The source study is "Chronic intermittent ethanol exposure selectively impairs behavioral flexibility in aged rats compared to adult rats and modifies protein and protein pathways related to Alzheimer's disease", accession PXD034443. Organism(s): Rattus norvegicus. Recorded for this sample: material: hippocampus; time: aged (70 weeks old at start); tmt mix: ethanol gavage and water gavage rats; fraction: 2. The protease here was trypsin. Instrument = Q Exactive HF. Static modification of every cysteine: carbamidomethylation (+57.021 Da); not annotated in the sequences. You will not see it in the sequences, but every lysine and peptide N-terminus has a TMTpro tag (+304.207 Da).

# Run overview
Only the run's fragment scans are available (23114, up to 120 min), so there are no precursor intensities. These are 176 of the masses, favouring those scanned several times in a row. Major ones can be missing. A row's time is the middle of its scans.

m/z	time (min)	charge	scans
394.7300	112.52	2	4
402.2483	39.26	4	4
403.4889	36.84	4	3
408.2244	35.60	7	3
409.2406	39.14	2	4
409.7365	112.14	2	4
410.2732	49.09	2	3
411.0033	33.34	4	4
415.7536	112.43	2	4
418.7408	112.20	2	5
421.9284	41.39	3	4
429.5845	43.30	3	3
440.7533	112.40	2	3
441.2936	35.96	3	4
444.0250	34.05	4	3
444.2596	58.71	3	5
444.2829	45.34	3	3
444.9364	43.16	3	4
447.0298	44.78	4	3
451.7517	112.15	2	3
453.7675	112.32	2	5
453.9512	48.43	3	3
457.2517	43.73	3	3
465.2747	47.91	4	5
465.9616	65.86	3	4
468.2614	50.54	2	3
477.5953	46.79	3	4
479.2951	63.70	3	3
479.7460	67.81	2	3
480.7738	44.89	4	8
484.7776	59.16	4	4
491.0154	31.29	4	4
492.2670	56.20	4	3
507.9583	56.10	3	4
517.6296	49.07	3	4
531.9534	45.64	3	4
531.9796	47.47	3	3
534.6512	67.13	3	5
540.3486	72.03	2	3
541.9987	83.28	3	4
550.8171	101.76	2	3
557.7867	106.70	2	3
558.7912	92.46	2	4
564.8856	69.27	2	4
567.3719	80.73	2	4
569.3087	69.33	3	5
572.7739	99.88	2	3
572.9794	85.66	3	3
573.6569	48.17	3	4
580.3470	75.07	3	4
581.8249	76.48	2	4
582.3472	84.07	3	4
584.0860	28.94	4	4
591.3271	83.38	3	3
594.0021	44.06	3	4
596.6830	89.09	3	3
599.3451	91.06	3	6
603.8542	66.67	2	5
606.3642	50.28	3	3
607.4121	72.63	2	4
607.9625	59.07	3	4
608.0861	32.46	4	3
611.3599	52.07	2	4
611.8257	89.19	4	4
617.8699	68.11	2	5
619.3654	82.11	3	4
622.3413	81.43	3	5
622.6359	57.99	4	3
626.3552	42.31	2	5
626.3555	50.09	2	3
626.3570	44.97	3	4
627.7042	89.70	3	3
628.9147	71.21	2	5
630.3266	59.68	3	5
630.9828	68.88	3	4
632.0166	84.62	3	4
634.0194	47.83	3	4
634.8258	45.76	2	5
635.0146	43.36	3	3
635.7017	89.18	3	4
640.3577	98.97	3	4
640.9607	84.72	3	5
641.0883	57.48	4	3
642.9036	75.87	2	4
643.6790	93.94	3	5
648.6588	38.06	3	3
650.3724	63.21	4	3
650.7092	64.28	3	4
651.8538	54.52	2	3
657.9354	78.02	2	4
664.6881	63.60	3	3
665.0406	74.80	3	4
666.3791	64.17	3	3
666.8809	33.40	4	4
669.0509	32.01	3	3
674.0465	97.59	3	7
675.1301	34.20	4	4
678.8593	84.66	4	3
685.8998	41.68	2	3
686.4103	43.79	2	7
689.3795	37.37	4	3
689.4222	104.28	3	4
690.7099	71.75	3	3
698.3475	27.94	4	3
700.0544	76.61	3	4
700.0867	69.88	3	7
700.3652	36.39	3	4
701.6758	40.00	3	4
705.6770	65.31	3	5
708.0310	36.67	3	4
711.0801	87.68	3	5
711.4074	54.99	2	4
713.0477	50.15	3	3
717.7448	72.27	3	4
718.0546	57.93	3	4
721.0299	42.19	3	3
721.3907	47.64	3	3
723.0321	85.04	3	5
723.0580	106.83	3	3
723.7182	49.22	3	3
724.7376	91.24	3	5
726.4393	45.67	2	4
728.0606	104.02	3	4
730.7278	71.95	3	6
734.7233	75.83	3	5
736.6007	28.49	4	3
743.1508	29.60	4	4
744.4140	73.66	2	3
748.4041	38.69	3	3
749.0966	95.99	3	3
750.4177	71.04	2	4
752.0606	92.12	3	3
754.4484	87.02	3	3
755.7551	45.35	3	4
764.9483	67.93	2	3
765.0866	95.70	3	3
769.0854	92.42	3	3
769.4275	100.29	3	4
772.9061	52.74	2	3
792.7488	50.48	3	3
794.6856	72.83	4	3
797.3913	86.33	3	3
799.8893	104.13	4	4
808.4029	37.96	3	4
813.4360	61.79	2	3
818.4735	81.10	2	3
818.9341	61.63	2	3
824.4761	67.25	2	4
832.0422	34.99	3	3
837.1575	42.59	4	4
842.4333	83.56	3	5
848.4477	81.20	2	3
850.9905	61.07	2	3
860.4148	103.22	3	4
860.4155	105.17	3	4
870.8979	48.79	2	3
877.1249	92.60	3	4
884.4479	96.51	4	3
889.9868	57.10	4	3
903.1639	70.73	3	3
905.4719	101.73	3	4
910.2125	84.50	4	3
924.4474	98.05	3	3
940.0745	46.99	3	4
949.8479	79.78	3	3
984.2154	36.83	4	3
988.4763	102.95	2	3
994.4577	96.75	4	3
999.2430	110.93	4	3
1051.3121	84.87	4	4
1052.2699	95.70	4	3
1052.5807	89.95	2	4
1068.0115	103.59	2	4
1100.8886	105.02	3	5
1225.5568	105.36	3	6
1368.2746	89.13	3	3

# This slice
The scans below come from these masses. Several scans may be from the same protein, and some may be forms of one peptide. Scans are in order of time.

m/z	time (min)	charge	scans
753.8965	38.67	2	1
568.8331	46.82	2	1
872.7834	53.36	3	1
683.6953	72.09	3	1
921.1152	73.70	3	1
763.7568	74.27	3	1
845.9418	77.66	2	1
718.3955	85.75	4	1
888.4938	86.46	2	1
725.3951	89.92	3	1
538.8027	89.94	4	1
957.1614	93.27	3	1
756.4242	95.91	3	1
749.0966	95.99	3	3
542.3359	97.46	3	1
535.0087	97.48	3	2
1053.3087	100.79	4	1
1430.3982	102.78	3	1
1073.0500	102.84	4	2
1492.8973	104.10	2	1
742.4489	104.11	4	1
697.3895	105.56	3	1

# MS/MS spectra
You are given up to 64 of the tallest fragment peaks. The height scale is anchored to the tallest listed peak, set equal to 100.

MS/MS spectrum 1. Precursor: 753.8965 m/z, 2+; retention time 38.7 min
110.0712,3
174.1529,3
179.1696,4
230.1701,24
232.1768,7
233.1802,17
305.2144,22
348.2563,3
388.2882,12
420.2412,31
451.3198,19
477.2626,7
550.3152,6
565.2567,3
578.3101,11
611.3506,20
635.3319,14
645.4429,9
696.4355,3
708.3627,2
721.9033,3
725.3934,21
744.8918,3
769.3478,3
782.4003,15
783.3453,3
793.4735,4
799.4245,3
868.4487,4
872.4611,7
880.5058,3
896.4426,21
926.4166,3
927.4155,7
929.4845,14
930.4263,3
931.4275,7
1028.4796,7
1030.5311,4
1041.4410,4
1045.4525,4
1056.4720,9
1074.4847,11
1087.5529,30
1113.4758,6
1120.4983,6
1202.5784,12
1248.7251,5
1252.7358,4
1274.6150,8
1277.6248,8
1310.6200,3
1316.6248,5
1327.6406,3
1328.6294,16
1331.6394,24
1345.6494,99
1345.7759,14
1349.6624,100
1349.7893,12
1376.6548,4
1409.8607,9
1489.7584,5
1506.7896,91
Interpreted peaks: 451.3198 (y1+ +K), 611.3506 (y2+ +C), 725.3934 (y3+ +N), 872.4611 (y4+ +F), 929.4845 (y5+ +G), 1030.5311 (y6+ +T), 1087.5529 (y7+ +G), 420.2412 (b1+ +D), 477.2626 (b2+ +G), 578.3101 (b3+ +T), 635.3319 (b4+ +G), 782.4003 (b5+ +F), 896.4426 (b6+ +N), 1056.4720 (b7+ +C), 708.3627 (y3-NH3+), 550.3152 (a3+), 868.4487 (a6+), 1028.4796 (a7+), 744.8918 (prec-H2O++), 1506.7896 (prec+), 305.2144 (cleaved tag)
Likeliest peptide: DGTGFNCK [secure, 99%]
Source protein: Dmx-like 2 (Dmxl2, A0A8I5ZMW1)

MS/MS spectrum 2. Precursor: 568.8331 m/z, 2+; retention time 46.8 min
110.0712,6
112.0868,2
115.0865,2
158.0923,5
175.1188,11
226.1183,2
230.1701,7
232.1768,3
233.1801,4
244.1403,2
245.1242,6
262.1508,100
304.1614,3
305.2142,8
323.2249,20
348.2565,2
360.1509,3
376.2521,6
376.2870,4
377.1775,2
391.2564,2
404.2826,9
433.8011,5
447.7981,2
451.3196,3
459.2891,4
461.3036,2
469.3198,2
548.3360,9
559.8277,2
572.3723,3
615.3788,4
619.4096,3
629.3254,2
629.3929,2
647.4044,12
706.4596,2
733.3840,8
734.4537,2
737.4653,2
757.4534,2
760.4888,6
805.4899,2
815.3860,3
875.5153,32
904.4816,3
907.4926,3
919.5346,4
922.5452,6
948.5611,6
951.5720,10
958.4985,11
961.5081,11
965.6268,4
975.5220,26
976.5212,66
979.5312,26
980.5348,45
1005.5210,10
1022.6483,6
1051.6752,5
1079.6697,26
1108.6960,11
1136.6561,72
Interpreted peaks: 175.1188 (y1+ +R), 262.1508 (y2+ +S), 377.1775 (y3+ +D), 733.3840 (y7+), 404.2826 (b1+ +V), 461.3036 (b2+ +G), 548.3360 (b3+ +S), 647.4044 (b4+ +V), 760.4888 (b5+ +L), 875.5153 (b6+ +D), 158.0923 (y1-NH3+), 244.1403 (y2-H2O+), 245.1242 (y2-NH3+), 360.1509 (y3-NH3+), 629.3929 (b4-H2O+), 376.2870 (a1+), 619.4096 (a4+), 559.8277 (prec-H2O++), 1136.6561 (prec+), 112.0868 (imm(R-NH3)), 305.2142 (cleaved tag)
Likeliest peptide: VGSVLDSR [secure, 99%]
Source protein: Dmx-like 2 (Dmxl2, A0A8I5ZMW1)

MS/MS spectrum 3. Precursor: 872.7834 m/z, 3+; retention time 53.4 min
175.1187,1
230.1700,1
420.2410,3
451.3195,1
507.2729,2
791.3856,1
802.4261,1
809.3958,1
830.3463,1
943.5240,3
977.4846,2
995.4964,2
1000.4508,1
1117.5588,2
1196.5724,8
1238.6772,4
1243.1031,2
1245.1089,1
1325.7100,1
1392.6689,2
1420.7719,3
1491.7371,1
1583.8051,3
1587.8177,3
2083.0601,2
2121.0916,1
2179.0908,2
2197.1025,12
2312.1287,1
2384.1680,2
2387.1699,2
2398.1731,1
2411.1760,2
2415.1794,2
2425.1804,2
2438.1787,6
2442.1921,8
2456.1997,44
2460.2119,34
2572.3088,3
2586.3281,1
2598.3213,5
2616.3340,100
Interpreted peaks: 175.1187 (y1+ +R), 830.3463 (y7+), 1000.4508 (y9+ +AV), 1196.5724 (y11+ +PV), 2083.0601 (y20+), 2197.1025 (y21+ +N), 420.2410 (b1+ +D), 809.3958 (b5+), 995.4964 (b7+ +VS), 1420.7719 (b11+), 2121.0916 (b18+), 1392.6689 (y13-NH3+), 1491.7371 (y14-NH3+), 802.4261 (y15-H2O++), 2179.0908 (y21-H2O+), 791.3856 (b5-H2O+), 977.4846 (b7-H2O+), 2425.1804 (b21-NH3+), 2616.3340 (prec+)
Likeliest peptide: DNSSTVSIVGRPVAVSCSYTGR [probable, 90%]
Source protein: Dmx-like 2 (Dmxl2, A0A8I5ZMW1)

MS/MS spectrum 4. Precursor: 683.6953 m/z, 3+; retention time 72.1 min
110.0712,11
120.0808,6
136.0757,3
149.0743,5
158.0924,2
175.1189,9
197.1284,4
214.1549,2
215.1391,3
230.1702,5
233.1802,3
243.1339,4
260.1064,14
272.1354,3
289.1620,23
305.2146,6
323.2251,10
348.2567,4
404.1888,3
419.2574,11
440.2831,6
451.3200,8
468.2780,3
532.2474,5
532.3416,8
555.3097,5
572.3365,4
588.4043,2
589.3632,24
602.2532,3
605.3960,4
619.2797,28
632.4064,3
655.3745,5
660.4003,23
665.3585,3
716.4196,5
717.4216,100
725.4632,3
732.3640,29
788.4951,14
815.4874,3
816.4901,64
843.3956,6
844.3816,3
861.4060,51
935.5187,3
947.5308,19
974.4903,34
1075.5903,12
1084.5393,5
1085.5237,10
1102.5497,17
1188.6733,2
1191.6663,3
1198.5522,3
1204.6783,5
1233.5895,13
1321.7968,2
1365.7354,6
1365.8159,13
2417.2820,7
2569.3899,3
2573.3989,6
Interpreted peaks: 175.1189 (y1+ +R), 289.1620 (y2+ +N), 404.1888 (y3+ +D), 532.2474 (y4+ +Q), 619.2797 (y5+ +S), 732.3640 (y6+ +I), 861.4060 (y7+ +E), 974.4903 (y8+ +I), 1102.5497 (y9+ +Q), 1233.5895 (y10+ +M), 419.2574 (b1+ +N), 532.3416 (b2+ +I), 589.3632 (b3+ +G), 660.4003 (b4+ +A), 717.4216 (b5+ +G), 816.4901 (b6+ +V), 947.5308 (b7+ +M), 1075.5903 (b8+ +Q), 1188.6733 (b9+ +I), 158.0924 (y1-NH3+), 272.1354 (y2-NH3+), 602.2532 (y5-NH3+), 843.3956 (y7-H2O+), 844.3816 (y7-NH3+), 1084.5393 (y9-H2O+), 1085.5237 (y9-NH3+), 572.3365 (b3-NH3+), 632.4064 (a4+), 788.4951 (a6+), 215.1391 (internal IE-CO), 243.1339 (internal IE), 260.1064 (internal MQ), 305.2146 (cleaved tag)
Likeliest peptide: NIGAGVMQIEISQDNR [secure, 99%]
Source protein: Dmx-like 2 (Dmxl2, A0A8I5ZMW1)

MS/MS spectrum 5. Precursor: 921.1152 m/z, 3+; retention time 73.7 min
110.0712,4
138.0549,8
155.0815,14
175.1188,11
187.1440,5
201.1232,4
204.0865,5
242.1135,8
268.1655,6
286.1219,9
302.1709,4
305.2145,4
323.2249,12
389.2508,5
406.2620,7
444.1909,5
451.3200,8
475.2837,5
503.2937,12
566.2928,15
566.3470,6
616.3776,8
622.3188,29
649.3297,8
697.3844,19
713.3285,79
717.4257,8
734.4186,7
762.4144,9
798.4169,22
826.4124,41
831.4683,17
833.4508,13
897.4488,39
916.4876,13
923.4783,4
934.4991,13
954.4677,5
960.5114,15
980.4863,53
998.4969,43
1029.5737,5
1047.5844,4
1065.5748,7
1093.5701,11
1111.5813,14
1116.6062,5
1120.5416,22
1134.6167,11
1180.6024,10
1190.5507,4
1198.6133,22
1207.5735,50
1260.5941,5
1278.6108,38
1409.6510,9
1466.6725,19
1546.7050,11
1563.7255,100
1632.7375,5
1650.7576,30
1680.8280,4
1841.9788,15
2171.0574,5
Interpreted peaks: 175.1188 (y1+ +R), 389.2508 (y3+ +TL), 503.2937 (y4+ +N), 616.3776 (y5+ +L), 717.4257 (y6+ +T), 831.4683 (y7+ +N), 960.5114 (y8+ +E), 1120.5416 (y9+ +C), 1207.5735 (y10+ +S), 1278.6108 (y11+ +A), 1409.6510 (y12+ +M), 1466.6725 (y13+ +G), 1563.7255 (y14+ +P), 1650.7576 (y15+ +S), 406.2620 (b1+ +T), 566.2928 (b2+ +C), 713.3285 (b3+ +M(+15.99)), 826.4124 (b4+ +I), 897.4488 (b5+ +A), 998.4969 (b6+ +T), 1111.5813 (b7+ +I), 1198.6133 (b8+ +S), 1190.5507 (y10-NH3+), 1260.5941 (y11-H2O+), 1546.7050 (y14-NH3+), 1632.7375 (y15-H2O+), 649.3297 (b3-CH4SO+), 762.4144 (b4-CH4SO+), 833.4508 (b5-CH4SO+), 934.4991 (b6-CH4SO+), 980.4863 (b6-H2O+), 1047.5844 (b7-CH4SO+), 1093.5701 (b7-H2O+), 1134.6167 (b8-CH4SO+), 1180.6024 (b8-H2O+), 798.4169 (a4+), 155.0815 (internal PG), 201.1232 (internal IS), 242.1135 (internal SPG), 286.1219 (internal PGM), 302.1709 (internal TIS), 444.1909 (internal PGMAS), 305.2145 (cleaved tag)
Likeliest peptide: TCM(+15.99)IATISPGMASCENTLNTLR [secure, 99%]
Source protein: Kinesin-like protein KIF2A (Kif2a, Q9WV63)

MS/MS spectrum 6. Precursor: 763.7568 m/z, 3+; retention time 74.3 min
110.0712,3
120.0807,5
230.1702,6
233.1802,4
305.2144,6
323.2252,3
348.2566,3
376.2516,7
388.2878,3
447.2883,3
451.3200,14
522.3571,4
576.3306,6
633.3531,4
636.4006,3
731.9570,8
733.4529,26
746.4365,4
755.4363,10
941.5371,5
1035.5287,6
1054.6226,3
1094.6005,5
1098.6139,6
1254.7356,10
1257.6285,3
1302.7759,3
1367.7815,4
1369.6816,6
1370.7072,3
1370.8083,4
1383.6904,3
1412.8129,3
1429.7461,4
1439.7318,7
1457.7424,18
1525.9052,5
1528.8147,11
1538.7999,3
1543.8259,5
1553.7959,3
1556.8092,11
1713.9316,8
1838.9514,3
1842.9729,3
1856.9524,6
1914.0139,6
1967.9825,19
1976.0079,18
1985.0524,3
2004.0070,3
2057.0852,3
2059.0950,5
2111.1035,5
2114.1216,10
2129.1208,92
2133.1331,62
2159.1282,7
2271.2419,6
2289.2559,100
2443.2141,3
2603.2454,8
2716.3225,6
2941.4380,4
Interpreted peaks: nothing assigned
Likeliest peptide: not identified

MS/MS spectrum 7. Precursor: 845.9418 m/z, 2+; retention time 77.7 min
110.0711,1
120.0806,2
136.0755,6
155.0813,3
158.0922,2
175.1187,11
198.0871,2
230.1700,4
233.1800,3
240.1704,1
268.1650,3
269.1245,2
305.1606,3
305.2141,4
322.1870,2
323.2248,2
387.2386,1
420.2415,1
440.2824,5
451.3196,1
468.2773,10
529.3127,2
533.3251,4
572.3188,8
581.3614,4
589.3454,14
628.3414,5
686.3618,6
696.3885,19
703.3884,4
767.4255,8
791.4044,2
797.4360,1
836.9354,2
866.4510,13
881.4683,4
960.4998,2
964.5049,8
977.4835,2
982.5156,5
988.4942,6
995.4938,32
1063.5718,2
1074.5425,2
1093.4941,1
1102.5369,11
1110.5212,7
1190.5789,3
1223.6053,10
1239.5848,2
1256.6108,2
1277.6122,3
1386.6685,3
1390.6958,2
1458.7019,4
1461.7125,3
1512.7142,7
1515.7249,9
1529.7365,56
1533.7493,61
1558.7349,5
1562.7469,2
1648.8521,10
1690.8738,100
Interpreted peaks: 175.1187 (y1+ +R), 322.1870 (y2+ +F), 589.3454 (y5+ +PGI), 703.3884 (y6+ +N), 866.4510 (y7+ +Y), 995.4938 (y8+ +E), 1110.5212 (y9+ +D), 1223.6053 (y10+ +L), 468.2773 (b1+ +Y), 581.3614 (b2+ +L), 696.3885 (b3+ +D), 988.4942 (b5+ +EY), 1102.5369 (b6+ +N), 1256.6108 (b8+ +PG), 158.0922 (y1-NH3+), 305.1606 (y2-NH3+), 572.3188 (y5-NH3+), 686.3618 (y6-NH3+), 977.4835 (y8-H2O+), 1093.4941 (y9-NH3+), 1239.5848 (b8-NH3+), 440.2824 (a1+), 960.4998 (a5+), 1074.5425 (a6+), 836.9354 (prec-H2O++), 1690.8738 (prec+), 268.1650 (internal PGI), 269.1245 (internal NPG), 120.0806 (imm(F)), 136.0755 (imm(Y)), 305.2141 (cleaved tag)
Likeliest peptide: YLDEYNPGIFR [secure, 99%]
Source protein: Dmx-like 2 (Dmxl2, A0A8I5ZMW1)

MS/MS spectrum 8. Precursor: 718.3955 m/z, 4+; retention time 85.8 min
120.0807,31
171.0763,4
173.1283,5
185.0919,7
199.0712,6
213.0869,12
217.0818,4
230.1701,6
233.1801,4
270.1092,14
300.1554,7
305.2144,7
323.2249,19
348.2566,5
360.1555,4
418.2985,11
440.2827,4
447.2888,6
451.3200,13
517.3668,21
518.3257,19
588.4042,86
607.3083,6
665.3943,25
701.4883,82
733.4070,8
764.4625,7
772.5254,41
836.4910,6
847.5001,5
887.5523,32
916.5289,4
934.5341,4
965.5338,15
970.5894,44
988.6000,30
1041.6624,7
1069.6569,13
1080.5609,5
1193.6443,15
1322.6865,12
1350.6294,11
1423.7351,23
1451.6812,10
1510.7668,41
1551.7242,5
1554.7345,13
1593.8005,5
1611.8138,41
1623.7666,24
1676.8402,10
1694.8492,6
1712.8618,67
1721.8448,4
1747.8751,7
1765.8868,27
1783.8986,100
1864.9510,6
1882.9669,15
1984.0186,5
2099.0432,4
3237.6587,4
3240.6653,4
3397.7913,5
Interpreted peaks: 451.3200 (y1+ +K), 836.4910 (y4+ +NRD), 965.5338 (y5+ +E), 1080.5609 (y6+ +D), 1193.6443 (y7+ +L), 1322.6865 (y8+ +E), 1423.7351 (y9+ +T), 1510.7668 (y10+ +S), 1611.8138 (y11+ +T), 1712.8618 (y12+ +T), 1783.8986 (y13+ +A), 1882.9669 (y14+ +V), 1984.0186 (y15+ +T), 2099.0432 (y16+ +D), 418.2985 (b1+ +L), 517.3668 (b2+ +V), 588.4042 (b3+ +A), 701.4883 (b4+ +L), 772.5254 (b5+ +A), 887.5523 (b6+ +D), 988.6000 (b7+ +T), 1593.8005 (y11-H2O+), 1694.8492 (y12-H2O+), 1765.8868 (y13-H2O+), 1864.9510 (y14-H2O+), 970.5894 (b7-H2O+), 1069.6569 (b8-H2O+), 199.0712 (internal DT-H2O), 217.0818 (internal DT), 300.1554 (internal LAD), 305.2144 (cleaved tag)
Likeliest peptide: LVALADTVATTSTELDENRDK [secure, 99%]
Source protein: Dmx-like 2 (Dmxl2, A0A8I5ZMW1)

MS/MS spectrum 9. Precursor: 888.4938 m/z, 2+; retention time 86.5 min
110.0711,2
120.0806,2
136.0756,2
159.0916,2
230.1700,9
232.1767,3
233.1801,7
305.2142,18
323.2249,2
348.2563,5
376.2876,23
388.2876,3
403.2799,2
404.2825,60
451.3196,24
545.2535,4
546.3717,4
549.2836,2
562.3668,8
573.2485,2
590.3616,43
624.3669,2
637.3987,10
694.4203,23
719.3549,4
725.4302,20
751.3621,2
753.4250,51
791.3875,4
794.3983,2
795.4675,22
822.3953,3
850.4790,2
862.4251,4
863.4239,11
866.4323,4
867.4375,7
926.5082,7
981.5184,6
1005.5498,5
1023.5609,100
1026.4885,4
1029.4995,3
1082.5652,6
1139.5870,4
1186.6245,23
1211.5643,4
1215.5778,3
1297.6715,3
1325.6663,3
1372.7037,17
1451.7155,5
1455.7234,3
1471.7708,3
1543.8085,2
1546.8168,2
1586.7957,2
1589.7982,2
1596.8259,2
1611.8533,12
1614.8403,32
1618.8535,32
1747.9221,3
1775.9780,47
Interpreted peaks: 451.3196 (y1+ +K), 637.3987 (y2+ +W), 694.4203 (y3+ +G), 795.4675 (y4+ +T), 926.5082 (y5+ +M), 1023.5609 (y6+ +P), 1186.6245 (y7+ +Y), 1372.7037 (y8+ +W), 404.2825 (b1+ +V), 590.3616 (b2+ +W), 753.4250 (b3+ +Y), 850.4790 (b4+ +P), 981.5184 (b5+ +M), 1082.5652 (b6+ +T), 1139.5870 (b7+ +G), 1325.6663 (b8+ +W), 1005.5498 (y6-H2O+), 376.2876 (a1+), 562.3668 (a2+), 725.4302 (a3+), 1297.6715 (a8+), 1775.9780 (prec+), 573.2485 (internal PMTGW), 136.0756 (imm(Y)), 159.0916 (imm(W)), 305.2142 (cleaved tag)
Likeliest peptide: VWYPMTGWK [secure, 99%]
Source protein: Dmx-like 2 (Dmxl2, A0A8I5ZMW1)

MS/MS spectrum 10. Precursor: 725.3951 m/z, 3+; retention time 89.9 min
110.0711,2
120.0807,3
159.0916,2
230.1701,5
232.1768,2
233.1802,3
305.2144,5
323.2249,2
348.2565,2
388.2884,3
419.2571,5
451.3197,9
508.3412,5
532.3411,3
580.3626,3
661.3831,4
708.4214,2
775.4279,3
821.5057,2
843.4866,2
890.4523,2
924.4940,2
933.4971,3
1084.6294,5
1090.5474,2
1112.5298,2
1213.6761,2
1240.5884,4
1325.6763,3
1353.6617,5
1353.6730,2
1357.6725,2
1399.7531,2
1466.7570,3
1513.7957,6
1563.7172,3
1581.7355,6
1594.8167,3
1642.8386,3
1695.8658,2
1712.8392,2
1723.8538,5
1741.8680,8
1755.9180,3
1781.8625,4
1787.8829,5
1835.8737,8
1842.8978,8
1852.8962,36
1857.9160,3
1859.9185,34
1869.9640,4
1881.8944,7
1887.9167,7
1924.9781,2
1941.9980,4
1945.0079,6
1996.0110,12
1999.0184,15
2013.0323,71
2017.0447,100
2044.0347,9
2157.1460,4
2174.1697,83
Interpreted peaks: 451.3197 (y1+ +K), 580.3626 (y2+ +E), 708.4214 (y3+ +Q), 821.5057 (y4+ +L), 1213.6761 (y7+ +E(+21.98)QI), 1399.7531 (y8+ +W), 1513.7957 (y9+ +N), 1642.8386 (y10+ +E), 1755.9180 (y11+ +L), 419.2571 (b1+ +N), 532.3411 (b2+ +L), 661.3831 (b3+ +E), 775.4279 (b4+ +N), 1112.5298 (b6+ +WE(+21.98)), 1240.5884 (b7+ +Q), 1353.6730 (b8+ +I), 1466.7570 (b9+ +L), 1594.8167 (b10+ +Q), 1723.8538 (b11+ +E), 1325.6763 (a8+), 1695.8658 (a11+), 2174.1697 (prec+), 159.0916 (imm(W)), 305.2144 (cleaved tag)
Likeliest peptide: NLENWEQILQEK plus a sodium ion in place of a proton (+21.982 Da), site not determined [uncertain, 40%]
Source protein: Dmx-like 2 (Dmxl2, A0A8I5ZMW1), if the peptide is right

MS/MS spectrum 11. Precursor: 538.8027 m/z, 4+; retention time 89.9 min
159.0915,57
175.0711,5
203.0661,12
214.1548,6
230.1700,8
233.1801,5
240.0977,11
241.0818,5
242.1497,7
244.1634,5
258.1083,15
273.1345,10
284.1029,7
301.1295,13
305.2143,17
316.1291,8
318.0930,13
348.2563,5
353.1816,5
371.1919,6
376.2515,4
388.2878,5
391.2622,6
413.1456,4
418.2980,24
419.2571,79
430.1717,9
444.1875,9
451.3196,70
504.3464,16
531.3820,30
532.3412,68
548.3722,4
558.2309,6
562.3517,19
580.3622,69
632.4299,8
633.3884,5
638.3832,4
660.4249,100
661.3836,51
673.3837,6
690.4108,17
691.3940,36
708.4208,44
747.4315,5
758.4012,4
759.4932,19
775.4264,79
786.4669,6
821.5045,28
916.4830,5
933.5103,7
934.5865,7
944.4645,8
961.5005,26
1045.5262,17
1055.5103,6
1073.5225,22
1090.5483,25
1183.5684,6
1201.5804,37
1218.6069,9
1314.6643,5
Interpreted peaks: 451.3196 (y1+ +K), 580.3622 (y2+ +E), 708.4208 (y3+ +Q), 821.5045 (y4+ +L), 934.5865 (y5+ +I), 419.2571 (b1+ +N), 532.3412 (b2+ +L), 661.3836 (b3+ +E), 775.4264 (b4+ +N), 961.5005 (b5+ +W), 1090.5483 (b6+ +E), 1218.6069 (b7+ +Q), 562.3517 (y2-H2O+), 690.4108 (y3-H2O+), 691.3940 (y3-NH3+), 758.4012 (b4-NH3+), 1073.5225 (b6-NH3+), 1201.5804 (b7-NH3+), 1314.6643 (b8-NH3+), 391.2622 (a1+), 504.3464 (a2+), 633.3884 (a3+), 747.4315 (a4+), 933.5103 (a5+), 214.1548 (internal QI-CO), 240.0977 (internal EQ-H2O), 242.1497 (internal QI), 258.1083 (internal EQ), 273.1345 (internal NW-CO), 301.1295 (internal NW), 316.1291 (internal WE), 353.1816 (internal EQI-H2O), 371.1919 (internal EQI), 430.1717 (internal ENW), 444.1875 (internal WEQ), 558.2309 (internal NWEQ), 159.0915 (imm(W)), 305.2143 (cleaved tag)
Likeliest peptide: NLENWEQILQEK [secure, 99%]
Source protein: Dmx-like 2 (Dmxl2, A0A8I5ZMW1)

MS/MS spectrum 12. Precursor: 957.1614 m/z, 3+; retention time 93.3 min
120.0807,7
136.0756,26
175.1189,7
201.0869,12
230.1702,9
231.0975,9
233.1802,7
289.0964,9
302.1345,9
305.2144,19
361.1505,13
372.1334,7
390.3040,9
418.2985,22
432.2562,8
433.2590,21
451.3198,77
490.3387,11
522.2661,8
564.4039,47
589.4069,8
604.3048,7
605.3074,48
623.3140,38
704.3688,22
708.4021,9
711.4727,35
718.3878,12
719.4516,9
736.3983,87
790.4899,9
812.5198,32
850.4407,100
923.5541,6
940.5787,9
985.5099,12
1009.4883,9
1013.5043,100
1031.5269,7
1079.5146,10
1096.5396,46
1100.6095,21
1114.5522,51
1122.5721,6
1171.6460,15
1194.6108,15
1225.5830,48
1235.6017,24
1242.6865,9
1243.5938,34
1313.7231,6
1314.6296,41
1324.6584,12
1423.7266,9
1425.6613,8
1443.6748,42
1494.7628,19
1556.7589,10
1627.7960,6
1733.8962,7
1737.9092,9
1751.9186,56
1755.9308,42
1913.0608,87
Interpreted peaks: 451.3198 (y1+ +K), 564.4039 (y2+ +L), 711.4727 (y3+ +F), 812.5198 (y4+ +T), 940.5787 (y5+ +Q), 1100.6095 (y6+ +C), 1171.6460 (y7+ +A), 1242.6865 (y8+ +A), 1313.7231 (y9+ +A), 1755.9308 (y13+), 522.2661 (b2+ +GC), 623.3140 (b3+ +T), 736.3983 (b4+ +I), 850.4407 (b5+ +N), 1013.5043 (b6+ +Y), 1114.5522 (b7+ +T), 1243.5938 (b8+ +E), 1314.6296 (b9+ +A), 1443.6748 (b10+ +E), 1556.7589 (b11+ +I), 1627.7960 (b12+ +A), 923.5541 (y5-NH3+), 1737.9092 (y13-H2O+), 605.3074 (b3-H2O+), 718.3878 (b4-H2O+), 1096.5396 (b7-H2O+), 1225.5830 (b8-H2O+), 1425.6613 (b10-H2O+), 708.4021 (a4+), 985.5099 (a6+), 201.0869 (internal EA), 231.0975 (internal TE), 289.0964 (internal CQ), 302.1345 (internal TEA), 120.0807 (imm(F)), 136.0756 (imm(Y)), 305.2144 (cleaved tag)
Likeliest peptide: GCTINYTEAEIAAACQTFLK [secure, 99%]
Source protein: Alpha-ketoglutarate-dependent dioxygenase FTO (Fto, Q2A121)

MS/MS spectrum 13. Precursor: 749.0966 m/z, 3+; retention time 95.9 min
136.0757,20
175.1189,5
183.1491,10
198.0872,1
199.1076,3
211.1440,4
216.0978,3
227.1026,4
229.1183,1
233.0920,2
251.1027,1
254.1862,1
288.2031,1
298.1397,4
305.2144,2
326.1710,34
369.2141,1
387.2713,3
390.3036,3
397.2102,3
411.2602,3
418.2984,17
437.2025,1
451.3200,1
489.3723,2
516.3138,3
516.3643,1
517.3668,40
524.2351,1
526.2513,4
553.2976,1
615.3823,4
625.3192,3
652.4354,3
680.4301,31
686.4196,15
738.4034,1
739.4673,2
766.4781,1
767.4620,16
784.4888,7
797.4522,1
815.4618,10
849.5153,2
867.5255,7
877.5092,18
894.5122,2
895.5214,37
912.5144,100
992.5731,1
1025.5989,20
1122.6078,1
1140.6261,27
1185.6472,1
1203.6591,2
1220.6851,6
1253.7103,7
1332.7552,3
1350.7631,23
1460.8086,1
Interpreted peaks: 175.1189 (y1+ +R), 288.2031 (y2+ +I), 387.2713 (y3+ +V), 516.3138 (y4+ +E), 615.3823 (y5+ +V), 686.4196 (y6+ +A), 815.4618 (y7+ +E), 912.5144 (y8+ +P), 1025.5989 (y9+ +L), 1140.6261 (y10+ +D), 1253.7103 (y11+ +L), 1350.7631 (y12+ +P), 418.2984 (b1+ +L), 517.3668 (b2+ +V), 680.4301 (b3+ +Y), 767.4620 (b4+ +S), 895.5214 (b5+ +Q), 992.5731 (b6+ +P), 1220.6851 (b8+ +LD), 797.4522 (y7-H2O+), 894.5122 (y8-H2O+), 1122.6078 (y10-H2O+), 1332.7552 (y12-H2O+), 1460.8086 (y13-H2O+), 877.5092 (b5-H2O+), 1203.6591 (b8-NH3+), 390.3036 (a1+), 489.3723 (a2+), 652.4354 (a3+), 739.4673 (a4+), 867.5255 (a5+), 183.1491 (internal PL-CO), 198.0872 (internal SQ-H2O), 199.1076 (internal PE-CO), 211.1440 (internal PL), 216.0978 (internal SQ), 227.1026 (internal PE), 229.1183 (internal LD), 233.0920 (internal YS-H2O), 251.1027 (internal YS), 298.1397 (internal PEA), 326.1710 (internal PLD), 397.2102 (internal PEAV), 526.2513 (internal PEAVE), 625.3192 (internal PEAVEV), 136.0757 (imm(Y)), 305.2144 (cleaved tag)
Likeliest peptide: LVYSQPLDLPEAVEVIR [secure, 99%]
Source protein: Dmx-like 2 (Dmxl2, A0A8I5ZMW1)

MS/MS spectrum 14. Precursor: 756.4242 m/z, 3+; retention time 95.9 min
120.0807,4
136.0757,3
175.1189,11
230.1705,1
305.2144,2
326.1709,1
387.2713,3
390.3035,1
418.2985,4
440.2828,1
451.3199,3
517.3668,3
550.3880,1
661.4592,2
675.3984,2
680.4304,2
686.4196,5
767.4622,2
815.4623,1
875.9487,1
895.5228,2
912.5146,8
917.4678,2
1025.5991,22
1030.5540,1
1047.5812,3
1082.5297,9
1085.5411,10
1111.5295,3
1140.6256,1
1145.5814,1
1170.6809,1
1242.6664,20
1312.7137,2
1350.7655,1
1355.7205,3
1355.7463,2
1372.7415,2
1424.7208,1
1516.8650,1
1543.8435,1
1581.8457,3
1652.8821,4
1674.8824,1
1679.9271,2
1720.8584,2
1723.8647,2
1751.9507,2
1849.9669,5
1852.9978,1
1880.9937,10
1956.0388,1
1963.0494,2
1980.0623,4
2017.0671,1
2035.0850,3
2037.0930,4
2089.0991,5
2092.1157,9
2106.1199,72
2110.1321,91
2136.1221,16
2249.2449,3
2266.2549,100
Against scan 13, the neutral mass is about 21.98 Da heavier. Shared peaks include scan 13's b4+, b5+, y1+, y3+, y6+, y7+, y8+ and y9+. Moved by the same mass: scan 13's b8+ to 1242.6664, y12+ to 1372.7415.
Interpreted peaks: 175.1189 (y1+ +R), 387.2713 (y3+ +VI), 686.4196 (y6+ +AVE), 815.4623 (y7+ +E), 912.5146 (y8+ +P), 1025.5991 (y9+ +L), 1372.7415 (y12+ +PLD(+21.98)), 875.9487 (y15++ +YSQ), 1849.9669 (y16+ +V), 418.2985 (b1+ +L), 517.3668 (b2+ +V), 680.4304 (b3+ +Y), 767.4622 (b4+ +S), 895.5228 (b5+ +Q), 1242.6664 (b8+ +PLD(+21.98)), 1355.7463 (b9+ +L), 1581.8457 (b11+ +PE), 1652.8821 (b12+ +A), 1751.9507 (b13+ +V), 1880.9937 (b14+ +E), 1980.0623 (b15+ +V), 1145.5814 (y10-NH3+), 1355.7205 (y12-NH3+), 1963.0494 (b15-NH3+), 390.3035 (a1+), 1852.9978 (a14+), 136.0757 (imm(Y)), 305.2144 (cleaved tag)
Likeliest peptide: LVYSQPLDLPEAVEVIR and a sodium ion in place of a proton (+21.982 Da), position not fixed by the fragments [probable, 90%]
Source protein: Dmx-like 2 (Dmxl2, A0A8I5ZMW1)

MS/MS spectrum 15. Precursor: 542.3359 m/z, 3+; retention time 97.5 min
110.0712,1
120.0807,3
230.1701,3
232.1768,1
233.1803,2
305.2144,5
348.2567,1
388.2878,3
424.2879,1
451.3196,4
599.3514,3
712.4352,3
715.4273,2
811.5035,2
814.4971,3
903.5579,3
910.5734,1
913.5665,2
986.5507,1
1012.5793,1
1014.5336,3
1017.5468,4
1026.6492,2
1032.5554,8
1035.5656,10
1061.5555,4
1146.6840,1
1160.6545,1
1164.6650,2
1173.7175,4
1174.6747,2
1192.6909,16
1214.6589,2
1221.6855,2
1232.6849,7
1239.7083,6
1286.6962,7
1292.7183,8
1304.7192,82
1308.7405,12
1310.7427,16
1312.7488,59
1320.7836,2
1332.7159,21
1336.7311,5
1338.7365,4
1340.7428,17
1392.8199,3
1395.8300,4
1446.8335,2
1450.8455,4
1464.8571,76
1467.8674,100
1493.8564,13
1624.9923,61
Interpreted peaks: 451.3196 (y1+ +K), 715.4273 (y3+ +IE(+21.98)), 814.4971 (y4+ +V), 913.5665 (y5+ +V), 1026.6492 (y6+ +L), 1173.7175 (y7+ +F), 599.3514 (b2+ +FF), 712.4352 (b3+ +L), 811.5035 (b4+ +V), 910.5734 (b5+ +V), 1174.6747 (b7+ +IE(+21.98)), 424.2879 (a1+), 1146.6840 (a7+), 1624.9923 (prec+), 120.0807 (imm(F)), 305.2144 (cleaved tag)
Likeliest peptide: FFLVVIEK with a sodium ion in place of a proton (+21.982 Da); the site is not settled [uncertain, 40%]
Source protein: Dmx-like 2 (Dmxl2, A0A8I5ZMW1), if the peptide is right

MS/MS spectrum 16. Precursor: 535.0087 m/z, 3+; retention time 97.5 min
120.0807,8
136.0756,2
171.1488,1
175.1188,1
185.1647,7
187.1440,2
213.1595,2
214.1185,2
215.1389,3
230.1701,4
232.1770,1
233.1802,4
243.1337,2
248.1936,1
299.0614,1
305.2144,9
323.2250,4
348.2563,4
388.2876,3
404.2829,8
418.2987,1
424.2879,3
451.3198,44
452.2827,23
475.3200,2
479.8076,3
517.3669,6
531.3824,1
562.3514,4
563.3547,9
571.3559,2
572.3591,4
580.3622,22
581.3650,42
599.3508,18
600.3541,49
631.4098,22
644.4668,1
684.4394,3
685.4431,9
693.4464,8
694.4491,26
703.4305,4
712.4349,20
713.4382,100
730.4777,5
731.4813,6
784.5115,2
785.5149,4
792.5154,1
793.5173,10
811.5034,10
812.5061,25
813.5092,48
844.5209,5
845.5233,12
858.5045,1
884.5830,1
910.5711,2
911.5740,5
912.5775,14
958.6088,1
Interpreted peaks: 451.3198 (y1+ +K), 580.3622 (y2+ +E), 693.4464 (y3+ +I), 792.5154 (y4+ +V), 452.2827 (b1+ +F), 599.3508 (b2+ +F), 712.4349 (b3+ +L), 811.5034 (b4+ +V), 910.5711 (b5+ +V), 562.3514 (y2-H2O+), 424.2879 (a1+), 571.3559 (a2+), 684.4394 (a3+), 120.0807 (imm(F)), 305.2144 (cleaved tag)
Likeliest peptide: FFLVVIEK [secure, 99%]
Source protein: Dmx-like 2 (Dmxl2, A0A8I5ZMW1)

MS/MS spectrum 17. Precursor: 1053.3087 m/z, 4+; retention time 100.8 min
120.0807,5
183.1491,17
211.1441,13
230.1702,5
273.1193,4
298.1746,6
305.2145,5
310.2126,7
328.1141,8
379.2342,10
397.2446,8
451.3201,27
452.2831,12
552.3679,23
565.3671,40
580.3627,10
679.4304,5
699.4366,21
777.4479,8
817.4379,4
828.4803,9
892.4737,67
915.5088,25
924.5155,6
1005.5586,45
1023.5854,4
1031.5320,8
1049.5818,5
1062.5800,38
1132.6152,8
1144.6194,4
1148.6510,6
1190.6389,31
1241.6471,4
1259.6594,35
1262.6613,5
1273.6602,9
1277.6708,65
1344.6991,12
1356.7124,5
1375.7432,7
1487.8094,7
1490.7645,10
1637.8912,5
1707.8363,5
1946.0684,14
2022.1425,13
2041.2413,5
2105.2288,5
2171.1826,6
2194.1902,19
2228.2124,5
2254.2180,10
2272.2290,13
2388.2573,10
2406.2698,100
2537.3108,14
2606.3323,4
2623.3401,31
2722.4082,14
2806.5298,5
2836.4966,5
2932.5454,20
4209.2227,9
Interpreted peaks: 451.3201 (y1+ +K), 552.3679 (y2+ +T), 699.4366 (y3+ +F), 828.4803 (y4+ +E), 915.5088 (y5+ +S), 1262.6613 (y8+ +EAF), 1375.7432 (y9+ +L), 1490.7645 (y10+ +D), 2022.1425 (y12+ +KV), 2194.1902 (y14+ +GD), 2406.2698 (y16+ +PD), 2537.3108 (y17+ +M), 2836.4966 (y20+ +IVS), 452.2831 (b1+ +F), 565.3671 (b2+ +L), 777.4479 (b4+ +PD), 892.4737 (b5+ +D), 1005.5586 (b6+ +I), 1062.5800 (b7+ +G), 1190.6389 (b8+ +Q), 1277.6708 (b9+ +S), 1487.8094 (b11+ +PI), 2388.2573 (y16-H2O+), 2606.3323 (y18-H2O+), 1259.6594 (b9-H2O+), 1356.7124 (b10-H2O+), 183.1491 (internal LP-CO), 211.1441 (internal LP), 273.1193 (internal GQS), 298.1746 (internal SPI), 310.2126 (internal PIV), 328.1141 (internal PDD), 397.2446 (internal SPIV), 817.4379 (internal PDGDK), 120.0807 (imm(F)), 305.2145 (cleaved tag)
Likeliest peptide: FLPDDIGQSPIVSMPDGDKVDLEAFSEFTK [secure, 99%]
Source protein: Thyroid hormone receptor alpha (Thra, P63059)

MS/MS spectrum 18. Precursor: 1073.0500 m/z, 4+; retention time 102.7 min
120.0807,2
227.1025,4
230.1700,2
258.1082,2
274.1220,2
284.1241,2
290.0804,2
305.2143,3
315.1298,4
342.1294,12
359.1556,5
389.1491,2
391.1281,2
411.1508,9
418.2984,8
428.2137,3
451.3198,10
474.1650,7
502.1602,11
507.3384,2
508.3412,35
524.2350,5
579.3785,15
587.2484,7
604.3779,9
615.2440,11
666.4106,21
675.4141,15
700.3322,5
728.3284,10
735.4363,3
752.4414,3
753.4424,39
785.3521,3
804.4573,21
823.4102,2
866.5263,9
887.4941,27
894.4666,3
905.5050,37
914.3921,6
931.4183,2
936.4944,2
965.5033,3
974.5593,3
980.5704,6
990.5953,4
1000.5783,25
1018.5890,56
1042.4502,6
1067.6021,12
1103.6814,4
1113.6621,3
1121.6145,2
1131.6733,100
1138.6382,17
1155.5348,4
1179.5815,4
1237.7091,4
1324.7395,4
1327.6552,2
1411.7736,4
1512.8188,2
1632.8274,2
Interpreted peaks: 451.3198 (y1+ +K), 508.3412 (y2+ +G), 579.3785 (y3+ +A), 666.4106 (y4+ +S), 753.4424 (y5+ +S), 866.5263 (y6+ +L), 980.5704 (y7+ +N), 1067.6021 (y8+ +S), 1138.6382 (y9+ +A), 1237.7091 (y10+ +V), 1324.7395 (y11+ +S), 1411.7736 (y12+ +S), 1512.8188 (y13+ +T), 418.2984 (b1+ +L), 604.3779 (b2+ +W), 675.4141 (b3+ +A), 804.4573 (b4+ +E), 905.5050 (b5+ +T), 1018.5890 (b6+ +L), 1131.6733 (b7+ +L), 1632.8274 (b11+), 735.4363 (y5-H2O+), 1121.6145 (y9-NH3+), 887.4941 (b5-H2O+), 1000.5783 (b6-H2O+), 1113.6621 (b7-H2O+), 990.5953 (a6+), 1103.6814 (a7+), 227.1025 (internal PE), 258.1082 (internal EQ), 274.1220 (internal CL), 290.0804 (internal CE), 315.1298 (internal GEQ), 342.1294 (internal PED), 389.1491 (internal DCL), 391.1281 (internal CET), 428.2137 (internal LGEQ), 502.1602 (internal PEDC), 615.2440 (internal PEDCL), 728.3284 (internal PEDCLL), 305.2143 (cleaved tag)
Likeliest peptide: LWAETLLPEDCLLGEQICETTTSSVASNLSSAGK [secure, 99%]
Source protein: Dmx-like 2 (Dmxl2, A0A8I5ZMW1)
Likely also present: QVMCLQDFFGDDDIFIACGPEK, 3+, precursor 1071.86. Ions: 823.4102 (b4+), 894.4666 (y5+), 936.4944 (b5+), 965.5033 (y6+), 1179.5815 (b7+)

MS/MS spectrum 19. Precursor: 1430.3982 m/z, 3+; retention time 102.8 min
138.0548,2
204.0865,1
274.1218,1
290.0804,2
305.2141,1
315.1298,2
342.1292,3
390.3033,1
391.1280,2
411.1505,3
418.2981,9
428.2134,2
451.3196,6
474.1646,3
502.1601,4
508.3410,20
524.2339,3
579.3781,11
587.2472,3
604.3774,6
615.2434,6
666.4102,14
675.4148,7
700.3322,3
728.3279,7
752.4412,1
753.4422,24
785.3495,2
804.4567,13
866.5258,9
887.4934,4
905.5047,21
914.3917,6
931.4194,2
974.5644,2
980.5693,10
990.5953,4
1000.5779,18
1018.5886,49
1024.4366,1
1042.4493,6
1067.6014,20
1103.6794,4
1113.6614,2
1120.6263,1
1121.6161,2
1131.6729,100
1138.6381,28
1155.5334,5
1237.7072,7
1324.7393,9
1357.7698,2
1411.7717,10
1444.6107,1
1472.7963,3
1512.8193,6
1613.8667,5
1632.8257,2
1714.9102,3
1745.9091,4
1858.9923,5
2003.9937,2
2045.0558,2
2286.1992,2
Same neutral mass as scan 18, in a different charge state and at about the same time. Recurring here: scan 18's y6+, y7+, y8+, y9+, y10+, y11+, y12+ and y13+.
Interpreted peaks: 451.3196 (y1+ +K), 508.3410 (y2+ +G), 579.3781 (y3+ +A), 666.4102 (y4+ +S), 753.4422 (y5+ +S), 866.5258 (y6+ +L), 980.5693 (y7+ +N), 1067.6014 (y8+ +S), 1138.6381 (y9+ +A), 1237.7072 (y10+ +V), 1324.7393 (y11+ +S), 1411.7717 (y12+ +S), 1512.8193 (y13+ +T), 1613.8667 (y14+ +T), 1714.9102 (y15+ +T), 2003.9937 (y17+ +CE), 418.2981 (b1+ +L), 604.3774 (b2+ +W), 675.4148 (b3+ +A), 804.4567 (b4+ +E), 905.5047 (b5+ +T), 1018.5886 (b6+ +L), 1131.6729 (b7+ +L), 1357.7698 (b9+ +PE), 1472.7963 (b10+ +D), 1632.8257 (b11+ +C), 1745.9091 (b12+ +L), 1858.9923 (b13+ +L), 2045.0558 (b15+ +GE), 2286.1992 (b17+ +QI), 1120.6263 (y9-H2O+), 1121.6161 (y9-NH3+), 887.4934 (b5-H2O+), 1000.5779 (b6-H2O+), 1113.6614 (b7-H2O+), 390.3033 (a1+), 990.5953 (a6+), 1103.6794 (a7+), 274.1218 (internal CL), 290.0804 (internal CE), 315.1298 (internal GEQ), 342.1292 (internal PED), 391.1280 (internal CET), 428.2134 (internal LGEQ), 502.1601 (internal PEDC), 615.2434 (internal PEDCL), 728.3279 (internal PEDCLL), 305.2141 (cleaved tag)
Likeliest peptide: LWAETLLPEDCLLGEQICETTTSSVASNLSSAGK [secure, 99%]
Source protein: Dmx-like 2 (Dmxl2, A0A8I5ZMW1)

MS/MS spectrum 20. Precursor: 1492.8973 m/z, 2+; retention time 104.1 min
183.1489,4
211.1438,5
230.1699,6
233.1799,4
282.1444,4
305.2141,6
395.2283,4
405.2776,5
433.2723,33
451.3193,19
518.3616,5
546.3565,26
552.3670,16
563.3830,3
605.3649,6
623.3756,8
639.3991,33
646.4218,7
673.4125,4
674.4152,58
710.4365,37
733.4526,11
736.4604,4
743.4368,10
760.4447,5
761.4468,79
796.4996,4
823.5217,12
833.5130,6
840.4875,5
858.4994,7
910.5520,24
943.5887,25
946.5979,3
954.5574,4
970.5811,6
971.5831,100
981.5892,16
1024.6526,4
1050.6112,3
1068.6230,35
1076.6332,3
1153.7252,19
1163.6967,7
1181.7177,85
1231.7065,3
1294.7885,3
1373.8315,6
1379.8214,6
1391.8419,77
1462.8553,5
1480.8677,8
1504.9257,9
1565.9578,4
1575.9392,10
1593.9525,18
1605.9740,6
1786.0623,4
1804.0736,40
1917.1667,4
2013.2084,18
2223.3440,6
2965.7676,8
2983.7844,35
Interpreted peaks: 451.3193 (y1+ +K), 552.3670 (y2+ +T), 639.3991 (y3+ +S), 710.4365 (y4+ +A), 823.5217 (y5+ +I), 910.5520 (y6+ +S), 981.5892 (y7+ +A), 1294.7885 (y10+ +LLS), 1391.8419 (y11+ +P), 1504.9257 (y12+ +L), 1605.9740 (y13+ +T), 433.2723 (b1+ +Q), 546.3565 (b2+ +L), 674.4152 (b3+ +Q), 761.4468 (b4+ +S), 858.4994 (b5+ +P), 971.5831 (b6+ +L), 1181.7177 (b8+ +PL), 1379.8214 (b10+ +PT), 1480.8677 (b11+ +T), 1593.9525 (b12+ +L), 1804.0736 (b14+ +PL), 1917.1667 (b15+ +L), 1373.8315 (y11-H2O+), 743.4368 (b4-H2O+), 840.4875 (b5-H2O+), 954.5574 (b6-NH3+), 1462.8553 (b11-H2O+), 1575.9392 (b12-H2O+), 1786.0623 (b14-H2O+), 405.2776 (a1+), 518.3616 (a2+), 646.4218 (a3+), 733.4526 (a4+), 943.5887 (a6+), 1153.7252 (a8+), 1565.9578 (a12+), 183.1489 (internal PL-CO), 211.1438 (internal PL), 395.2283 (internal SPLP), 623.3756 (internal PLPTTL), 305.2141 (cleaved tag)
Likeliest peptide: QLQSPLPLPTTLPLLSASIASTK [secure, 99%]
Source protein: Dmx-like 2 (Dmxl2, A0A8I5ZMW1)

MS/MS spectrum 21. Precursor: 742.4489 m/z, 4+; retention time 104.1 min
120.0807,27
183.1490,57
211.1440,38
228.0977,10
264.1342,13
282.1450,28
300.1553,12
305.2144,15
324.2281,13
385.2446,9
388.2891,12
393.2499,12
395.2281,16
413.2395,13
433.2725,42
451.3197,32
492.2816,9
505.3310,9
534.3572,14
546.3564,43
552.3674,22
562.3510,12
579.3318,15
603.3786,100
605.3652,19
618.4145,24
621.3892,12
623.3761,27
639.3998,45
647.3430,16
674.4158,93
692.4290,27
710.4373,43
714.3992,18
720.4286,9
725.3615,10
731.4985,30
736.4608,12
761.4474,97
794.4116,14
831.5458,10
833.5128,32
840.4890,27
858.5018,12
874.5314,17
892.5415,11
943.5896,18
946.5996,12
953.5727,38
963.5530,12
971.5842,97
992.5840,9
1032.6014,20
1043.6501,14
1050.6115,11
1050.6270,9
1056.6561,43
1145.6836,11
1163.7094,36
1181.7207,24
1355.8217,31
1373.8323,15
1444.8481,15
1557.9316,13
Interpreted peaks: nothing assigned
Likeliest peptide: none found

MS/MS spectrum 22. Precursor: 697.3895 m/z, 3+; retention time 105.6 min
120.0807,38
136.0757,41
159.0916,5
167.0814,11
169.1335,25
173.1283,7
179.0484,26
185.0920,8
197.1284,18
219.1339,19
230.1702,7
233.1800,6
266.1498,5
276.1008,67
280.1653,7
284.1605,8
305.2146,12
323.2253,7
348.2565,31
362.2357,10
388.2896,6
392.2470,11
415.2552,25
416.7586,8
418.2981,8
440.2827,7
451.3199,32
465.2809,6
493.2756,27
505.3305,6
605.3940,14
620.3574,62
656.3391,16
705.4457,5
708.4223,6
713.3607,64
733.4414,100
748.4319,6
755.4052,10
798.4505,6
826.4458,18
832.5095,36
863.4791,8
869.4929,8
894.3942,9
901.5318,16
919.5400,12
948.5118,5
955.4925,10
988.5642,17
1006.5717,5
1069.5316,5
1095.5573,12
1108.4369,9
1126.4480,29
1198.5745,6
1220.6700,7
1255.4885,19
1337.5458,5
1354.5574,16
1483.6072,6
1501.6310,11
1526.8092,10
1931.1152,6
Interpreted peaks: 219.1339 (y2+ +SL), 415.2552 (y4+ +PV), 392.2470 (b1+ +S), 505.3305 (b2+ +I), 620.3574 (b3+ +D), 733.4414 (b4+ +L), 832.5095 (b5+ +V), 919.5400 (b6+ +S), 1006.5717 (b7+ +S), 1220.6700 (b9+ +VD), 901.5318 (b6-H2O+), 988.5642 (b7-H2O+), 705.4457 (a4+), 266.1498 (internal PVS-H2O), 284.1605 (internal PVS), 305.2146 (cleaved tag)
Likeliest peptide: SIDLVSSVDGTPSLPVSL [secure, 99%]
Source protein: Dmx-like 2 (Dmxl2, A0A8I5ZMW1)

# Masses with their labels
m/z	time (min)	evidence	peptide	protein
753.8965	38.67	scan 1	DGTGFNCK	Dmxl2
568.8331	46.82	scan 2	VGSVLDSR	Dmxl2
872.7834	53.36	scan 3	DNSSTVSIVGRPVAVSCSYTGR	Dmxl2
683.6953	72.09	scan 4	NIGAGVMQIEISQDNR	Dmxl2
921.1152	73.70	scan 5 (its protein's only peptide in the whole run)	TCM(+15.99)IATISPGMASCENTLNTLR	Kif2a (rests on one peptide)
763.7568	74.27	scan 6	no label	-
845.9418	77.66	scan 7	YLDEYNPGIFR	Dmxl2
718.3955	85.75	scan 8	LVALADTVATTSTELDENRDK	Dmxl2
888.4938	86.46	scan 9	VWYPMTGWK	Dmxl2
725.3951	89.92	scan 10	NLENWEQILQEK with a sodium ion in place of a proton (+21.982 Da) (unlocalised) (only a guess)	Dmxl2, if the peptide is right
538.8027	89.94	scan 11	NLENWEQILQEK	Dmxl2
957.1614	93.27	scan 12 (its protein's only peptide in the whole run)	GCTINYTEAEIAAACQTFLK	Fto (rests on one peptide)
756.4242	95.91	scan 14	LVYSQPLDLPEAVEVIR and a sodium ion in place of a proton (+21.982 Da), position not fixed by the fragments	Dmxl2
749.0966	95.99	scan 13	LVYSQPLDLPEAVEVIR	Dmxl2
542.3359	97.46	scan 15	FFLVVIEK and a sodium ion in place of a proton (+21.982 Da), position not fixed by the fragments (only a guess)	Dmxl2, if the peptide is right
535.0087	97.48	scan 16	FFLVVIEK	Dmxl2
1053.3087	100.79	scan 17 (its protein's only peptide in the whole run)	FLPDDIGQSPIVSMPDGDKVDLEAFSEFTK	Thra (rests on one peptide)
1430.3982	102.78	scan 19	LWAETLLPEDCLLGEQICETTTSSVASNLSSAGK	Dmxl2
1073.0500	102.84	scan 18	LWAETLLPEDCLLGEQICETTTSSVASNLSSAGK	Dmxl2
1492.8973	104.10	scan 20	QLQSPLPLPTTLPLLSASIASTK	Dmxl2
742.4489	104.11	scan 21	no label	-
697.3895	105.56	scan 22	SIDLVSSVDGTPSLPVSL	Dmxl2

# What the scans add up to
- Scans 1, 2, 3, 4, 7, 8, 9, 11, 13, 14, 16, 18, 19, 20 and 22: 13 peptides of Dmx-like 2 (Dmxl2, A0A8I5ZMW1). These scans cover residues 196-204, 267-300, 526-536, 894-901, 978-994, 1062-1083, 1133-1140, 1237-1254, 1535-1555, 1783-1790, 2191-2213, 2548-2559 and 2991-3006 of its 3035 residues. Scans 10 and 15 may belong here too.